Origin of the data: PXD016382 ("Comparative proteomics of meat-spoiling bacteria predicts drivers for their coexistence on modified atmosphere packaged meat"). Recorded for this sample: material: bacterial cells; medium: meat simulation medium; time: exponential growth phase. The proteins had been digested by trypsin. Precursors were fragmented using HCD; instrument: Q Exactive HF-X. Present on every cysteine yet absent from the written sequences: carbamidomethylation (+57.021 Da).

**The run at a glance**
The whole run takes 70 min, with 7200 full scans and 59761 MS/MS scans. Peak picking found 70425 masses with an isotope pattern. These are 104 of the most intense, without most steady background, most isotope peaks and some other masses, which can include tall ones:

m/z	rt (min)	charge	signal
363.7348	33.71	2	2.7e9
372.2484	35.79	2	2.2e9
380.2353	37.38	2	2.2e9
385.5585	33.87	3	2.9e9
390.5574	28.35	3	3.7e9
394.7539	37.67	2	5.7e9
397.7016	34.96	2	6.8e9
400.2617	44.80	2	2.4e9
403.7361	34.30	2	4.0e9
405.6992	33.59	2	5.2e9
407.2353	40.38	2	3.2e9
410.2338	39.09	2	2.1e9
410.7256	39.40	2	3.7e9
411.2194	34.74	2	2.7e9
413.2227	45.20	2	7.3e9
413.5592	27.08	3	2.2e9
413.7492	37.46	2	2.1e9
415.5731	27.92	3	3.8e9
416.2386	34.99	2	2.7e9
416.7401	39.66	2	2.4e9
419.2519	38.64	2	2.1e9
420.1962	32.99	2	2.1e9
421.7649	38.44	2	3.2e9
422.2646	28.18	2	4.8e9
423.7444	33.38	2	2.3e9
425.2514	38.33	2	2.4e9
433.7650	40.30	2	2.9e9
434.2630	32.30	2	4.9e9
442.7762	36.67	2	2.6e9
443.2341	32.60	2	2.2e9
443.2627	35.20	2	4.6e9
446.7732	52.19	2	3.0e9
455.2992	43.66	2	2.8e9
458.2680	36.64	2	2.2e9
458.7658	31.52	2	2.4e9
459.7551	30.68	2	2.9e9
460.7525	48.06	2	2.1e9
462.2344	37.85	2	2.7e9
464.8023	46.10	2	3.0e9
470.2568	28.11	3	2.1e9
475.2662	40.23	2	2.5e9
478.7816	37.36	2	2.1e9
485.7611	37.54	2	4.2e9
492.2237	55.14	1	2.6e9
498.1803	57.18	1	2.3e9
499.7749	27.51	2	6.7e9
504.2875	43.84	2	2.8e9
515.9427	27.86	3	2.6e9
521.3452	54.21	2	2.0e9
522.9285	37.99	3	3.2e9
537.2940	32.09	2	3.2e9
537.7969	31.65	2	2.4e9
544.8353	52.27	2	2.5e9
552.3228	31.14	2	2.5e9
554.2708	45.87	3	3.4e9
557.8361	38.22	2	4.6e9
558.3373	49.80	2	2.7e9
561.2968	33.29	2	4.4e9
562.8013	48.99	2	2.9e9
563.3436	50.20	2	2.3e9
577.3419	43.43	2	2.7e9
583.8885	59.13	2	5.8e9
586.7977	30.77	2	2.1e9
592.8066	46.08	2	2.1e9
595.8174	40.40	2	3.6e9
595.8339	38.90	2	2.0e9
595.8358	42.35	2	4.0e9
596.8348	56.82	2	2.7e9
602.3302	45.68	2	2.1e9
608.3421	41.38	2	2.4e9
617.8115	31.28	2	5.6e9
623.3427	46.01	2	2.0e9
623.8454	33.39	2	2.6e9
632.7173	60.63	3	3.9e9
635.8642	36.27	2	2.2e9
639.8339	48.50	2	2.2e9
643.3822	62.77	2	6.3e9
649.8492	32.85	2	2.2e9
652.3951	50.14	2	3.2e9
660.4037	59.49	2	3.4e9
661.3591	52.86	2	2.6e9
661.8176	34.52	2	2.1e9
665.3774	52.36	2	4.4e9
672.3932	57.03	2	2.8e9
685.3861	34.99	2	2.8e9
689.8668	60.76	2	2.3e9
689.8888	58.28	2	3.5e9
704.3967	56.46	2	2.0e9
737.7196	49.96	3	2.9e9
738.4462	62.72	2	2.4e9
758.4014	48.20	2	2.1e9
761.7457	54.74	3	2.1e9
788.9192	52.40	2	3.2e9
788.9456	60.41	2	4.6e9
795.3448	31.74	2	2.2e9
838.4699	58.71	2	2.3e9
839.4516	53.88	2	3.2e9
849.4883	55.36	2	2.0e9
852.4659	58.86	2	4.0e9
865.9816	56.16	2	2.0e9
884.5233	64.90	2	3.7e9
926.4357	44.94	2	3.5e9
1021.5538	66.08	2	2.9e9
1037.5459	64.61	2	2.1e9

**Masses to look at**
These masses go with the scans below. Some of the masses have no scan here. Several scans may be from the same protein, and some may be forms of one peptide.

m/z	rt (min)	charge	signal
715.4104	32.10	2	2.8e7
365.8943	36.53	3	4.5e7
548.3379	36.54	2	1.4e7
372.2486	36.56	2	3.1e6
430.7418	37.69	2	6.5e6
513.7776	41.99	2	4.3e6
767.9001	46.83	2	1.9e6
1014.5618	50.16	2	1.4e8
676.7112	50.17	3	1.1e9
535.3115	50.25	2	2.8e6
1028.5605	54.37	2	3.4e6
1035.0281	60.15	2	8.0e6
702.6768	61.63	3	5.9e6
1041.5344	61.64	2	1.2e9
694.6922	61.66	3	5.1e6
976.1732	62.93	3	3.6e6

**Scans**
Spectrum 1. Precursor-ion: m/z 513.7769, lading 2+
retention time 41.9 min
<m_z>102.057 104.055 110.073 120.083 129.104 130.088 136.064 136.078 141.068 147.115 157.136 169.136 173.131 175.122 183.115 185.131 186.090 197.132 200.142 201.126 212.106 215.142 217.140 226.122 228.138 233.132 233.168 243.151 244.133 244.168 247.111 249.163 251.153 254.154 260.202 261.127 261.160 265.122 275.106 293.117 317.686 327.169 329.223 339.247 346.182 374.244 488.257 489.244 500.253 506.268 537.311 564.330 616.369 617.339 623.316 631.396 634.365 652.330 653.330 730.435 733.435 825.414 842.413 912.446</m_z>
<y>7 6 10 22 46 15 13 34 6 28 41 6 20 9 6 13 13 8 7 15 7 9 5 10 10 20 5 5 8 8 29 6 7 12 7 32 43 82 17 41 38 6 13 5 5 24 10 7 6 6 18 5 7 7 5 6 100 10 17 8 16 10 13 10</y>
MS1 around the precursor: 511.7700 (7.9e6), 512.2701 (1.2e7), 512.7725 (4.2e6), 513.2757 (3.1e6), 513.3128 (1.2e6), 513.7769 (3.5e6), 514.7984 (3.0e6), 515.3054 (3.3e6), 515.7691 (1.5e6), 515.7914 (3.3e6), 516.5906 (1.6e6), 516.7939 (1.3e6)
Fragment ions:
- 147.115: y_1 +K
- 261.160: y_2 +N
- 374.244: y_3 +L
- 537.311: y_4 +Y
- 634.365: y_5 +P
- 317.686: y_5 2+
- 733.435: y_6 +V
- 293.117: b_2 +EY
- 489.244: b_4 +VP
- 129.104: y_1-H2O
- 130.088: y_1-NH3
- 243.151: y_2-H2O
- 244.133: y_2-NH3
- 617.339: y_5-NH3
- 275.106: b_2-H2O
- 102.057: a_1
- 265.122: a_2
- 169.136: VP-CO internal
- 197.132: VP internal
- 200.142: LN-CO internal
- 228.138: LN internal
- 233.132: PY-CO internal
- 261.127: PY internal
- 488.257: PYLN internal
- 136.078: imm. Y
Ranking:
  EYVPYLNK at M+1, 90%
  AIDYGFVNK, 5%
Source protein: GntR family transcriptional regulator (yydK, A0A1D2KKU4)

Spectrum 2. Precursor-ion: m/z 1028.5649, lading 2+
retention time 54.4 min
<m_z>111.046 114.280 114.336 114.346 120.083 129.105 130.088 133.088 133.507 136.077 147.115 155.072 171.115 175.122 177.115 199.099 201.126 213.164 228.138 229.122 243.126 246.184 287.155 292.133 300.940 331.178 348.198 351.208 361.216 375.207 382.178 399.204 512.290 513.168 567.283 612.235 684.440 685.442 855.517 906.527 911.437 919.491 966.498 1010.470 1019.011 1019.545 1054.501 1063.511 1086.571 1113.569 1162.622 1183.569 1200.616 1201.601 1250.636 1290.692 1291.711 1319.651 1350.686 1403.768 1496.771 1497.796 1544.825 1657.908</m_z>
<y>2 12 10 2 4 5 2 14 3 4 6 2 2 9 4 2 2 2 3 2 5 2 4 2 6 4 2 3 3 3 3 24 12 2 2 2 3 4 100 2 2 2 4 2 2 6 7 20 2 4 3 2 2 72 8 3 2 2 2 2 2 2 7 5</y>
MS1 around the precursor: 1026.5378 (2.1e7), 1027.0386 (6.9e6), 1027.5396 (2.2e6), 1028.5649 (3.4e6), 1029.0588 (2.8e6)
Fragment ions:
- 175.122: y_1 +R
- 855.517: y_8
- 1544.825: y_14
- 1657.908: y_15 +I
- 399.204: b_3 +[Formyl]-RVD
- 512.290: b_4 +I
- 1086.571: b_9
- 1201.601: b_10 +D
- 382.178: b_3-NH3
- 1019.545: precursor-H2O 2+
- 201.126: IS internal
- 213.164: VI internal
- 228.138: QV internal
- 229.122: DI internal
- 292.133: YQ internal
- 136.077: imm. Y
Ranking:
  [Formyl]-RVDIPSYQVDPGQVISVR, 35%
  none of these, 65%
Source protein: Small ribosomal subunit protein uS4 (rpsD, A0A1D2KMZ7), if the peptide is right

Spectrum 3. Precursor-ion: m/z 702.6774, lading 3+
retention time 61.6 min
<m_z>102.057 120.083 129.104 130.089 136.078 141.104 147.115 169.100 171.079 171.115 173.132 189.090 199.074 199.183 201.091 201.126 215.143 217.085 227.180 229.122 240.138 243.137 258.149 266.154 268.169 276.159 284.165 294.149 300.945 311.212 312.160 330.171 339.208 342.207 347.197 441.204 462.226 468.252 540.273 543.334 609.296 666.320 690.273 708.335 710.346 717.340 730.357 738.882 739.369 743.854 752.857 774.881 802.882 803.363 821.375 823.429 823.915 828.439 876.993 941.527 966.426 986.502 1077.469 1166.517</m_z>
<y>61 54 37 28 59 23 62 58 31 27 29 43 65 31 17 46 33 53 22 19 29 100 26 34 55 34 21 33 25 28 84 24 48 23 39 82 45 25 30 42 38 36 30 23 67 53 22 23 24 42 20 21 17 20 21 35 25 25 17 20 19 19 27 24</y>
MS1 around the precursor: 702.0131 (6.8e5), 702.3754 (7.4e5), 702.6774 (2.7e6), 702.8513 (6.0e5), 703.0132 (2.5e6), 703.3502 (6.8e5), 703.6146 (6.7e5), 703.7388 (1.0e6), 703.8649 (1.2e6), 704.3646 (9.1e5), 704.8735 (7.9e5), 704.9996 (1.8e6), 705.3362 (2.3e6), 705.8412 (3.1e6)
Fragment ions:
- 147.115: y_1 +K
- 276.159: y_2 +E
- 347.197: y_3 +A
- 462.226: y_4 +D
- 609.296: y_5 +F
- 710.346: y_6 +T
- 823.429: y_7 +L
- 986.502: y_8 +Y
- 217.085: b_2 +ES
- 330.171: b_3 +L
- 821.375: b_8
- 129.104: y_1-H2O
- 130.089: y_1-NH3
- 258.149: y_2-H2O
- 199.074: b_2-H2O
- 312.160: b_3-H2O
- 803.363: b_8-H2O
- 102.057: a_1
- 189.090: a_2
- 240.138: APA internal
- 268.169: VAP internal
- 339.208: VAPA internal
- 468.252: PAVAE internal
- 120.083: imm. F
- 136.078: imm. Y
Ranking:
  ESLEVAPAVAEYLTFDAEK with an aluminium ion in place of three protons (+23.958 Da); the site is not settled, 90%
Source protein: Small ribosomal subunit protein uS4 (rpsD, A0A1D2KMZ7)

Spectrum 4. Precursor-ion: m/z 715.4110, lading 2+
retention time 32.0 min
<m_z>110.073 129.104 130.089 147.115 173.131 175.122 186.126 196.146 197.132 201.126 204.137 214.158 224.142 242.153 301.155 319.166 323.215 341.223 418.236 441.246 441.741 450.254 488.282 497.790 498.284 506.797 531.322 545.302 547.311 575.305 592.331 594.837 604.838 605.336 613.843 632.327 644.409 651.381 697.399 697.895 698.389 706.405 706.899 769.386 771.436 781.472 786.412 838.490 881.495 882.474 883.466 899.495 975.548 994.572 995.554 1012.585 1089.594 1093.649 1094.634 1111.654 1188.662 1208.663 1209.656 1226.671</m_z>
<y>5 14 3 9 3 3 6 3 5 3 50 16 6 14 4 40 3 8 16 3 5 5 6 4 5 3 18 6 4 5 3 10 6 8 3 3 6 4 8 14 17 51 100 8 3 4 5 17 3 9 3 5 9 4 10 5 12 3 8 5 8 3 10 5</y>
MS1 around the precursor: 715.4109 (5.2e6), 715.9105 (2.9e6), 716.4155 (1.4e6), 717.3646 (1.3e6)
Fragment ions:
- 147.115: y_1 +K
- 204.137: y_2 +G
- 319.166: y_3 +D
- 418.236: y_4 +V
- 531.322: y_5 +L
- 644.409: y_6 +I
- 781.472: y_7 +H
- 838.490: y_8 +G
- 975.548: y_9 +H
- 488.282: y_9 2+
- 1089.594: y_10 +N
- 545.302: y_10 2+
- 1188.662: y_11 +V
- 594.837: y_11 2+
- 651.381: y_12 2+ +L
- 242.153: b_2 +QL
- 341.223: b_3 +V
- 592.331: b_5 +NH
- 786.412: b_7 +GH
- 899.495: b_8 +I
- 450.254: b_8 2+
- 1012.585: b_9 +L
- 506.797: b_9 2+
- 1111.654: b_10 +V
- 1226.671: b_11 +D
- 613.843: b_11 2+
- 129.104: y_1-H2O
- 130.089: y_1-NH3
- 186.126: y_2-H2O
- 301.155: y_3-H2O
- 224.142: b_2-H2O
- 323.215: b_3-H2O
- 575.305: b_5-NH3
- 632.327: b_6-NH3
- 769.386: b_7-NH3
- 881.495: b_8-H2O
- 882.474: b_8-NH3
- 441.246: b_8-H2O 2+
- 441.741: b_8-NH3 2+
- 994.572: b_9-H2O
- 995.554: b_9-NH3
- 497.790: b_9-H2O 2+
- 498.284: b_9-NH3 2+
- 1093.649: b_10-H2O
- 1094.634: b_10-NH3
- 1208.663: b_11-H2O
- 1209.656: b_11-NH3
- 604.838: b_11-H2O 2+
- 605.336: b_11-NH3 2+
- 214.158: a_2
- 706.405: precursor-H2O 2+
- 706.899: precursor-NH3 2+
- 110.073: imm. H
Ranking:
  QLVNHGHILVDGK, 99%
Source protein: Small ribosomal subunit protein uS4 (rpsD, A0A1D2KMZ7)

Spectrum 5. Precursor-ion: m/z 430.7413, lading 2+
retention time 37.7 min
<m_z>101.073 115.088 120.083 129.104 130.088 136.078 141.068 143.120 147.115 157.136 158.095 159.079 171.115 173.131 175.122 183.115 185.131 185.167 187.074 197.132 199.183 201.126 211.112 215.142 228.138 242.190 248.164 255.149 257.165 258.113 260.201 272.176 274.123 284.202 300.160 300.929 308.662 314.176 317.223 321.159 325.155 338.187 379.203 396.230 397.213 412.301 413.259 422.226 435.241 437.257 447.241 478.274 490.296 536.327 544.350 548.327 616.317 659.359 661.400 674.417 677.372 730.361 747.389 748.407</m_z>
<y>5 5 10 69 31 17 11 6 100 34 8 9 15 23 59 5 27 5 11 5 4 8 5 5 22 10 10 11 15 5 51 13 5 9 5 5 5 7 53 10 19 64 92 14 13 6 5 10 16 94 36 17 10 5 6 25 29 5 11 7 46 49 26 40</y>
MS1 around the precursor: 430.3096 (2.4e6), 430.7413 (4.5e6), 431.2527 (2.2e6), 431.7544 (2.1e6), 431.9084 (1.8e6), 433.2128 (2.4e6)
Fragment ions:
- 175.122: y_1 +R
- 338.187: y_2 +Y
- 437.257: y_3 +V
- 536.327: y_4 +V
- 747.389: y_6 +D[Dehydrated]N
- 211.112: b_2 +LD[Dehydrated]
- 325.155: b_3 +N
- 158.095: y_1-NH3
- 321.159: y_2-NH3
- 730.361: y_6-NH3
- 183.115: a_2
- 422.226: precursor-NH3 2+
- 136.078: imm. Y
Ranking:
  LD[Dehydrated]NVVYR, 90%
Source protein: Small ribosomal subunit protein uS4 (rpsD, A0A1D2KMZ7)

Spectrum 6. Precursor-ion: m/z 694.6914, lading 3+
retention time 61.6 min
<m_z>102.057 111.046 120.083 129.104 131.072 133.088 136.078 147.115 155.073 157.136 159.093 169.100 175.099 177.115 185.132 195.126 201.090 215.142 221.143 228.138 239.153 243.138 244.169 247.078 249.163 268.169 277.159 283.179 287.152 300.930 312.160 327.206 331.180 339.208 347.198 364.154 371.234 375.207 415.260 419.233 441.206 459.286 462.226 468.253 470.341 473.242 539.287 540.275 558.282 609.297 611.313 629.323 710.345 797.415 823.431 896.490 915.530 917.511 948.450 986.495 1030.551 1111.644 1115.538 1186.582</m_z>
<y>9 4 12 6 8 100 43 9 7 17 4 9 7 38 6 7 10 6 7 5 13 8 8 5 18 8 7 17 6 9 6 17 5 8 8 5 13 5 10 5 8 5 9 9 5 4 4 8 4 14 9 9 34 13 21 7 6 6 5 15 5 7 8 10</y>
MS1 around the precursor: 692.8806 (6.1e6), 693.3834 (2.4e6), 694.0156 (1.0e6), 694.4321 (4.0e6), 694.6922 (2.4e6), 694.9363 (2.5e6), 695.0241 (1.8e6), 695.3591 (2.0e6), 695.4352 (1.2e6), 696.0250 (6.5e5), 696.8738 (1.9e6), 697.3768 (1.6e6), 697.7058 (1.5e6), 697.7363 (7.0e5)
Against scan 3, this peptide measures about 23.96 Da lighter. Shared peaks include scan 3's y_1, y_3, y_4, y_5, y_6, y_7 and y_8. Moved by the same mass: that scan's b_8 to 797.415.
Fragment ions:
- 147.115: y_1 +K
- 347.198: y_3 +AE
- 462.226: y_4 +D
- 609.297: y_5 +F
- 710.345: y_6 +T
- 823.431: y_7 +L
- 986.495: y_8 +Y
- 1115.538: y_9 +E
- 1186.582: y_10 +A
- 558.282: b_5
- 629.323: b_6 +A
- 797.415: b_8 +PA
- 896.490: b_9 +V
- 129.104: y_1-H2O
- 312.160: b_3-H2O
- 441.206: b_4-H2O
- 540.275: b_5-H2O
- 611.313: b_6-H2O
- 102.057: a_1
- 268.169: VAP internal
- 339.208: VAPA internal
- 364.154: AEY internal
- 468.253: PAVAE internal
- 120.083: imm. F
- 136.078: imm. Y
Ranking:
  ESLEVAPAVAEYLTFDAEK, 99%
Source protein: Small ribosomal subunit protein uS4 (rpsD, A0A1D2KMZ7)

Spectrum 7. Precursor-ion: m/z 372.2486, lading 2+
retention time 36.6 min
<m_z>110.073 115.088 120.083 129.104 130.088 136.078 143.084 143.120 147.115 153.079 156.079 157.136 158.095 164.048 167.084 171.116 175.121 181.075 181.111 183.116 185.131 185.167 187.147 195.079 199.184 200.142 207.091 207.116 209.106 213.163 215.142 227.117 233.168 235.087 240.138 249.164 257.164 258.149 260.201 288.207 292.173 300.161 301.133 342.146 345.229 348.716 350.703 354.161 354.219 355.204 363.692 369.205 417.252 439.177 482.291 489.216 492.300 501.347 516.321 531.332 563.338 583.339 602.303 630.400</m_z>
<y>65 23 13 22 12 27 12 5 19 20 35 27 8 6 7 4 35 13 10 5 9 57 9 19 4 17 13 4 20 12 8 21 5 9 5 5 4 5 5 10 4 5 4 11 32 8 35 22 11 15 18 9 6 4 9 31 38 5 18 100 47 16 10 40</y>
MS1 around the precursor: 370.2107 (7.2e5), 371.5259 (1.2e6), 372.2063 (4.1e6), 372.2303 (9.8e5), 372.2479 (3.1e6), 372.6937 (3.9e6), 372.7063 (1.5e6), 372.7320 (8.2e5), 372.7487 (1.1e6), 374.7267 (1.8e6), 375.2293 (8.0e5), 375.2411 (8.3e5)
Fragment ions:
- 175.121: y_1 +R
- 531.332: y_5
- 630.400: y_6 +V
- 213.163: b_2 +IV
- 158.095: y_1-NH3
- 257.164: y_2-NH3
- 185.167: a_2
Ranking:
  IVGSLVR, 80%
  none of these, 20%
Source protein: Small ribosomal subunit protein uS4 (rpsD, A0A1D2KMZ7), if the peptide is right

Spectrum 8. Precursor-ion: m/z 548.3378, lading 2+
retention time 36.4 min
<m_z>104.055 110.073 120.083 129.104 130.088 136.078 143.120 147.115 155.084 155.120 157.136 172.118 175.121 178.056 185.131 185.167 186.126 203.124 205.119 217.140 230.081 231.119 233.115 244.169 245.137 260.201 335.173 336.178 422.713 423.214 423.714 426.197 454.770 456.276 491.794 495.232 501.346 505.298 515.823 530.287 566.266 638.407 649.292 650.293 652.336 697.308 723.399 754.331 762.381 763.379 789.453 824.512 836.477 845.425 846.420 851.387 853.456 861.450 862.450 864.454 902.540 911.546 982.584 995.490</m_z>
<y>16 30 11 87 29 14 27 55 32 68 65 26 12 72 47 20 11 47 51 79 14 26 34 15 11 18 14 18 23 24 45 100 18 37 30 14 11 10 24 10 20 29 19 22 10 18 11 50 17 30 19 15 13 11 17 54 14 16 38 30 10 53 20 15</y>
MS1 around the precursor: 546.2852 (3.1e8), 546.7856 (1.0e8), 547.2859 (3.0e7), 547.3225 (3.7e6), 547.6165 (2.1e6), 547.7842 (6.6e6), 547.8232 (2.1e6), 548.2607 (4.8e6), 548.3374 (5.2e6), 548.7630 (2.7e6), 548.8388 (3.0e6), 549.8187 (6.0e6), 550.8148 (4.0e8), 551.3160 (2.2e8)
Fragment ions:
- 147.115: y_1 +K
- 260.201: y_2 +L
- 501.346: y_4 +QL
- 638.407: y_5 +H
- 824.512: y_7 +SV
- 911.546: y_8 +S
- 456.276: y_8 2+
- 982.584: y_9 +A
- 491.794: y_9 2+
- 185.131: b_2 +LA
- 836.477: b_8
- 129.104: y_1-H2O
- 130.088: y_1-NH3
- 157.136: a_2
- 244.169: a_3
- 110.073: imm. H
Ranking:
  LASSVHQLLK, 99%
Source protein: Probable tRNA sulfurtransferase (trmG, A0A2X0SE64)
Likely co-fragmented peptide: MIPGMATCSK [z=2] - b_2 245.137, y_4 495.232, y_5 566.266, y_6 697.308, y_7 754.331, y_8 851.387

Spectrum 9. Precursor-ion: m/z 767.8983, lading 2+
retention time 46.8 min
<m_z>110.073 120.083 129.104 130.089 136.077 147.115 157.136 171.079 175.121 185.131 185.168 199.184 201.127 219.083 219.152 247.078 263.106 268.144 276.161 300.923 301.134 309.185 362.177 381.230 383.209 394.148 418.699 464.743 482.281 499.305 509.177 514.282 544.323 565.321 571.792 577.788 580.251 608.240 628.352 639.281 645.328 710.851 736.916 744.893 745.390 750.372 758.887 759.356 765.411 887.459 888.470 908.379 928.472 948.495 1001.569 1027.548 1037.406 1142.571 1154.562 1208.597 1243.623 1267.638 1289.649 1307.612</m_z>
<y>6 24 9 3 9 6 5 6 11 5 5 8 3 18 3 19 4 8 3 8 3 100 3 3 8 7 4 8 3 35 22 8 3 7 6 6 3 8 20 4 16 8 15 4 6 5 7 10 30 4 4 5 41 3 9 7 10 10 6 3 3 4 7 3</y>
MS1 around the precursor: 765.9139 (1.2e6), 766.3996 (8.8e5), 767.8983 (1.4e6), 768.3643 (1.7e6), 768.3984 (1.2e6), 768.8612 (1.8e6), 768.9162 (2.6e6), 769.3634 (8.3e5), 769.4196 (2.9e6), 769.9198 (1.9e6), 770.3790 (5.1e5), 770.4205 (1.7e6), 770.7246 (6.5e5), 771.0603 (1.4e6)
Fragment ions:
- 175.121: y_1 +R
- 928.472: y_8
- 464.743: y_8 2+
- 1154.562: y_10 +PE
- 577.788: y_10 2+
- 268.144: b_2 +[Gln->pyro-Glu]-QR
- 381.230: b_3 +I
- 758.887: precursor-H2O 2+
- 136.077: imm. Y
Ranking:
  [Gln->pyro-Glu]-QRIPEGYIMTSTR, 90%
Source protein: Probable tRNA sulfurtransferase (trmG, A0A2X0SE64)
Likely co-fragmented peptide: DMFDVYHEPINR [z=2] - b_2 247.078, b_3 394.148, y_4 499.305, b_4 509.177, y_5 628.352, y_6 765.411, b_7 908.379, y_8 1027.548, y_9 1142.571, y_10 1289.649

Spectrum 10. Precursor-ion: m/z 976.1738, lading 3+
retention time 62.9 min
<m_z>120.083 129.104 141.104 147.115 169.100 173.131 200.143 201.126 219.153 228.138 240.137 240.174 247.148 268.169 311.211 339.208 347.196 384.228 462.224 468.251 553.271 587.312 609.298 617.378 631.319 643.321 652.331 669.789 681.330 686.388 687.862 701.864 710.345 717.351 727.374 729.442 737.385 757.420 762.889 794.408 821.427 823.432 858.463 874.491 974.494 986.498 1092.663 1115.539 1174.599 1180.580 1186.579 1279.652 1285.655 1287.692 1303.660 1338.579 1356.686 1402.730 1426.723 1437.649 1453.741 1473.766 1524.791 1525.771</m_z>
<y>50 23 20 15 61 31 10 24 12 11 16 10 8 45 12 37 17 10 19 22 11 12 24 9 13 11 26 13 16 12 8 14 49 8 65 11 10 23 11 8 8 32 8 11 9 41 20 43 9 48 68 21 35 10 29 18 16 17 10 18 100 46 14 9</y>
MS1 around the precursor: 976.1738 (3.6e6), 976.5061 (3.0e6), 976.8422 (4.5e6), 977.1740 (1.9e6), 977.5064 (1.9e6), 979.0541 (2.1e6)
Compared with scan 6, this peptide measures about 844.45 Da heavier. Shared peaks include scan 6's y_3, y_4, y_5, y_6, y_7, y_8, y_9 and y_10. Shifted by that mass: scan 6's b_5 to 1402.730 (b_13 here), b_6 to 1473.766 (b_14 here).
Fragment ions:
- 147.115: y_1 +K
- 347.196: y_3 +AE
- 462.224: y_4 +D
- 609.298: y_5 +F
- 710.345: y_6 +T
- 823.432: y_7 +L
- 986.498: y_8 +Y
- 1115.539: y_9 +E
- 1186.579: y_10 +A
- 1285.655: y_11 +V
- 643.321: y_11 2+
- 1356.686: y_12 +A
- 1453.741: y_13 +P
- 727.374: y_13 2+
- 1524.791: y_14 +A
- 762.889: y_14 2+
- 201.126: b_2 +SL
- 717.351: b_7
- 974.494: b_9 +KE
- 1174.599: b_11 +SL
- 1303.660: b_12 +E
- 652.331: b_12 2+
- 1402.730: b_13 +V
- 701.864: b_13 2+
- 1473.766: b_14 +A
- 737.385: b_14 2+
- 821.427: b_16 2+ +PA
- 129.104: y_1-H2O
- 173.131: a_2
- 141.104: AP-CO internal
- 169.100: AP internal
- 200.143: LN-CO internal
- 228.138: LN internal
- 240.137: APA internal
- 268.169: VAP internal
- 339.208: VAPA internal
- 468.251: PAVAE internal
- 631.319: PAVAEY internal
- 120.083: imm. F
Ranking:
  SLNN[Deamidated]SSIKESLEVAPAVAEYLTFDAEK, 55%
  SLN[Deamidated]NSSIKESLEVAPAVAEYLTFDAEK, 40%
Source protein: Small ribosomal subunit protein uS4 (rpsD, A0A1D2KMZ7)

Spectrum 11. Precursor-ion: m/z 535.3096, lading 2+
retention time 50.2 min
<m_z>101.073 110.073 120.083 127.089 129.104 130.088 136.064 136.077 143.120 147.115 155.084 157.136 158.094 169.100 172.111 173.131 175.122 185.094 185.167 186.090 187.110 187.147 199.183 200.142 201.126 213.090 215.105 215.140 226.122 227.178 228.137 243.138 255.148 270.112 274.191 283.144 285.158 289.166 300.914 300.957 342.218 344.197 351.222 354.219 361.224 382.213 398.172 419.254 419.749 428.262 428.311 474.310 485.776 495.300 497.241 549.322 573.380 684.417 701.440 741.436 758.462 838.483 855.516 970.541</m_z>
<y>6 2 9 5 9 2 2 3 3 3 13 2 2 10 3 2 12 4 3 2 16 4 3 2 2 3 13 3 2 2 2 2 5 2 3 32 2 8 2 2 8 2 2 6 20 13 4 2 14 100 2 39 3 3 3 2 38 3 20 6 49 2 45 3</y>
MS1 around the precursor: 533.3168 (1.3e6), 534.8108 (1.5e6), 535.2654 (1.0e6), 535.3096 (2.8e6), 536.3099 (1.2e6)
Fragment ions:
- 175.122: y_1 +R
- 274.191: y_2 +V
- 361.224: y_3 +S
- 474.310: y_4 +I
- 573.380: y_5 +V
- 701.440: y_6 +Q
- 351.222: y_6 2+
- 758.462: y_7 +G
- 855.516: y_8 +P
- 428.262: y_8 2+
- 970.541: y_9 +D
- 485.776: y_9 2+
- 215.105: b_2 +VD
- 497.241: b_5 +PGQ
- 158.094: y_1-NH3
- 344.197: y_3-NH3
- 684.417: y_6-NH3
- 342.218: y_6-H2O 2+
- 741.436: y_7-NH3
- 838.483: y_8-NH3
- 419.254: y_8-H2O 2+
- 419.749: y_8-NH3 2+
- 187.110: a_2
- 127.089: PG-CO internal
- 155.084: PG internal
- 173.131: IS-CO internal
- 185.094: DP-CO internal
- 186.090: GQ internal
- 200.142: QV-CO internal
- 201.126: IS internal
- 213.090: DP internal
- 228.137: QV internal
- 270.112: DPG internal
- 283.144: PGQ internal
- 285.158: GQV internal
- 382.213: PGQV internal
- 398.172: DPGQ internal
- 495.300: PGQVI internal
- 101.073: imm. Q
Ranking:
  VDPGQVISVR, 99%
Source protein: Small ribosomal subunit protein uS4 (rpsD, A0A1D2KMZ7)

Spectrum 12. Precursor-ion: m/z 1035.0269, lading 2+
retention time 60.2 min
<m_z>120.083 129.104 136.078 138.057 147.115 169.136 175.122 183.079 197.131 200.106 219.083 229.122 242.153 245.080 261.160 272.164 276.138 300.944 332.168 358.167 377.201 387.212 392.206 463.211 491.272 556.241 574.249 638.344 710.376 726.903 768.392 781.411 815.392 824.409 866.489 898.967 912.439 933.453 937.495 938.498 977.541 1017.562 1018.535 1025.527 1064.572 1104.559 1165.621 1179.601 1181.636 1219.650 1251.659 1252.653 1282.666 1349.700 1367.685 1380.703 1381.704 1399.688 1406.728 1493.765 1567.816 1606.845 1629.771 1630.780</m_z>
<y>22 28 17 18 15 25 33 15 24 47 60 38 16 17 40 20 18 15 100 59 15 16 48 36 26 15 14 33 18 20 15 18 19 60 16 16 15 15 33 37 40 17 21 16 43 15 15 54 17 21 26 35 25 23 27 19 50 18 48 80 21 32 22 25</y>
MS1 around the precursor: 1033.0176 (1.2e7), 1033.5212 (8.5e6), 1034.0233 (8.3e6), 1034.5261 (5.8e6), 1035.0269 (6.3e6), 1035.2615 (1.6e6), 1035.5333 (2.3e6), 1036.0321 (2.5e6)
Fragment ions:
- 175.122: y_1 +R
- 377.201: y_3 +AM
- 710.376: y_6 +GYL
- 781.411: y_7 +A
- 977.541: y_9 +PV
- 1064.572: y_10 +S
- 1179.601: y_11 +D
- 1349.700: y_13 +GI
- 1406.728: y_14 +G
- 1493.765: y_15 +S
- 1606.845: y_16 +L
- 219.083: b_2 +AM[Oxidation]
- 332.168: b_3 +L
- 463.211: b_4 +M
- 136.078: imm. Y
Ranking:
  AM[Oxidation]LMLSGGIDSPVAGYLAMR, 99%
Source protein: Probable tRNA sulfurtransferase (trmG, A0A2X0SE64)

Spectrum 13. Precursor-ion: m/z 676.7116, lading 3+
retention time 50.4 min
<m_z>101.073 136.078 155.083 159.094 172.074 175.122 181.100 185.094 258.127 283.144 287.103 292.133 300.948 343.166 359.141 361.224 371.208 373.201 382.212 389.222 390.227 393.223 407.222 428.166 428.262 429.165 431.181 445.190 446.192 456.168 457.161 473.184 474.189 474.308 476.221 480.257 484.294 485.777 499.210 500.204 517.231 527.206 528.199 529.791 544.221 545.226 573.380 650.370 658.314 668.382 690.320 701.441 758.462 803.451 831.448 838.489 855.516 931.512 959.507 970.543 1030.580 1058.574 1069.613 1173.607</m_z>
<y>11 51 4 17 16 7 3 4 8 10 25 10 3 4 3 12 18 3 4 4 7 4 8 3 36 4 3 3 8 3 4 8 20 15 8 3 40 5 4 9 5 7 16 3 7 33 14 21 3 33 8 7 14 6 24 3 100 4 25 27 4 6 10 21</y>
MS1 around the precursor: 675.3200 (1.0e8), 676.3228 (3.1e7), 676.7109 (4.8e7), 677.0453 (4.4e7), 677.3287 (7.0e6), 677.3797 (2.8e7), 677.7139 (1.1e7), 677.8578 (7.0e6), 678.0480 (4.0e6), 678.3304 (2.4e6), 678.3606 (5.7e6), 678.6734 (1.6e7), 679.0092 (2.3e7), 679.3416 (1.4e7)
Against scan 11, this peptide measures about 958.51 Da heavier. Recurring here: scan 11's y_4, y_5, y_6, y_7, y_8, y_8 2+, y_9 and y_9 2+. Moved by the same mass: scan 11's b_2 to 1173.607 (b_10 here).
Fragment ions:
- 175.122: y_1 +R
- 361.224: y_3 +SV
- 474.308: y_4 +I
- 573.380: y_5 +V
- 701.441: y_6 +Q
- 758.462: y_7 +G
- 855.516: y_8 +P
- 428.262: y_8 2+
- 970.543: y_9 +D
- 485.777: y_9 2+
- 1069.613: y_10 +V
- 371.208: b_3 +RVD
- 484.294: b_4 +I
- 668.382: b_6 +PS
- 831.448: b_7 +Y
- 959.507: b_8 +Q
- 480.257: b_8 2+
- 1058.574: b_9 +V
- 529.791: b_9 2+
- 1173.607: b_10 +D
- 838.489: y_8-NH3
- 650.370: b_6-H2O
- 407.222: b_7-H2O 2+
- 803.451: a_7
- 931.512: a_8
- 1030.580: a_9
- 155.083: PG internal
- 185.094: PS internal
- 283.144: PGQ internal
- 292.133: YQ internal
- 343.166: QVD internal
- 382.212: PGQV internal
- 476.221: PSYQ internal
- 690.320: PSYQVD internal
- 101.073: imm. Q
- 136.078: imm. Y
Ranking:
  RVDIPSYQVDPGQVISVR, 99%
Source protein: Small ribosomal subunit protein uS4 (rpsD, A0A1D2KMZ7)

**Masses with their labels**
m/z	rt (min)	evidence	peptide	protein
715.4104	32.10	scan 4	QLVNHGHILVDGK	rpsD
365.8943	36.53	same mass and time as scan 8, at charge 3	LASSVHQLLK	trmG
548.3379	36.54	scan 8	LASSVHQLLK	trmG
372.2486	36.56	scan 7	IVGSLVR (uncertain)	rpsD, if the peptide is right
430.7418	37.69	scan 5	LD[Dehydrated]NVVYR	rpsD
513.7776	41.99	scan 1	EYVPYLNK at M+1	yydK
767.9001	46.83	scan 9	[Gln->pyro-Glu]-QRIPEGYIMTSTR	trmG
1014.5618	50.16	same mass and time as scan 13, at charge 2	RVDIPSYQVDPGQVISVR	rpsD
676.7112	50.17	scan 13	RVDIPSYQVDPGQVISVR	rpsD
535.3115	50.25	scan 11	VDPGQVISVR	rpsD
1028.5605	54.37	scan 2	[Formyl]-RVDIPSYQVDPGQVISVR (only a guess)	rpsD, if the peptide is right
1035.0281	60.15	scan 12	AM[Oxidation]LMLSGGIDSPVAGYLAMR	trmG
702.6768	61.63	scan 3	ESLEVAPAVAEYLTFDAEK with an aluminium ion in place of three protons (+23.958 Da); the site is not settled	rpsD
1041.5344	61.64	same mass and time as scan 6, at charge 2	ESLEVAPAVAEYLTFDAEK	rpsD
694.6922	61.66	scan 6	ESLEVAPAVAEYLTFDAEK	rpsD
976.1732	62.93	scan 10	SLNN[Deamidated]SSIKESLEVAPAVAEYLTFDAEK (site uncertain)	rpsD

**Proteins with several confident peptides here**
- Scans 3, 4, 5, 6, 10, 11 and 13: 6 peptides of Small ribosomal subunit protein uS4 (rpsD, A0A1D2KMZ7). These scans cover residues 94-100, 112-142 and 145-171 of its 200 residues. Scans 2 and 7 may belong here too.
- Scans 8, 9 and 12: 3 peptides of Probable tRNA sulfurtransferase (trmG, A0A2X0SE64). These scans cover residues 28-37, 182-201 and 255-267 of its 405 residues.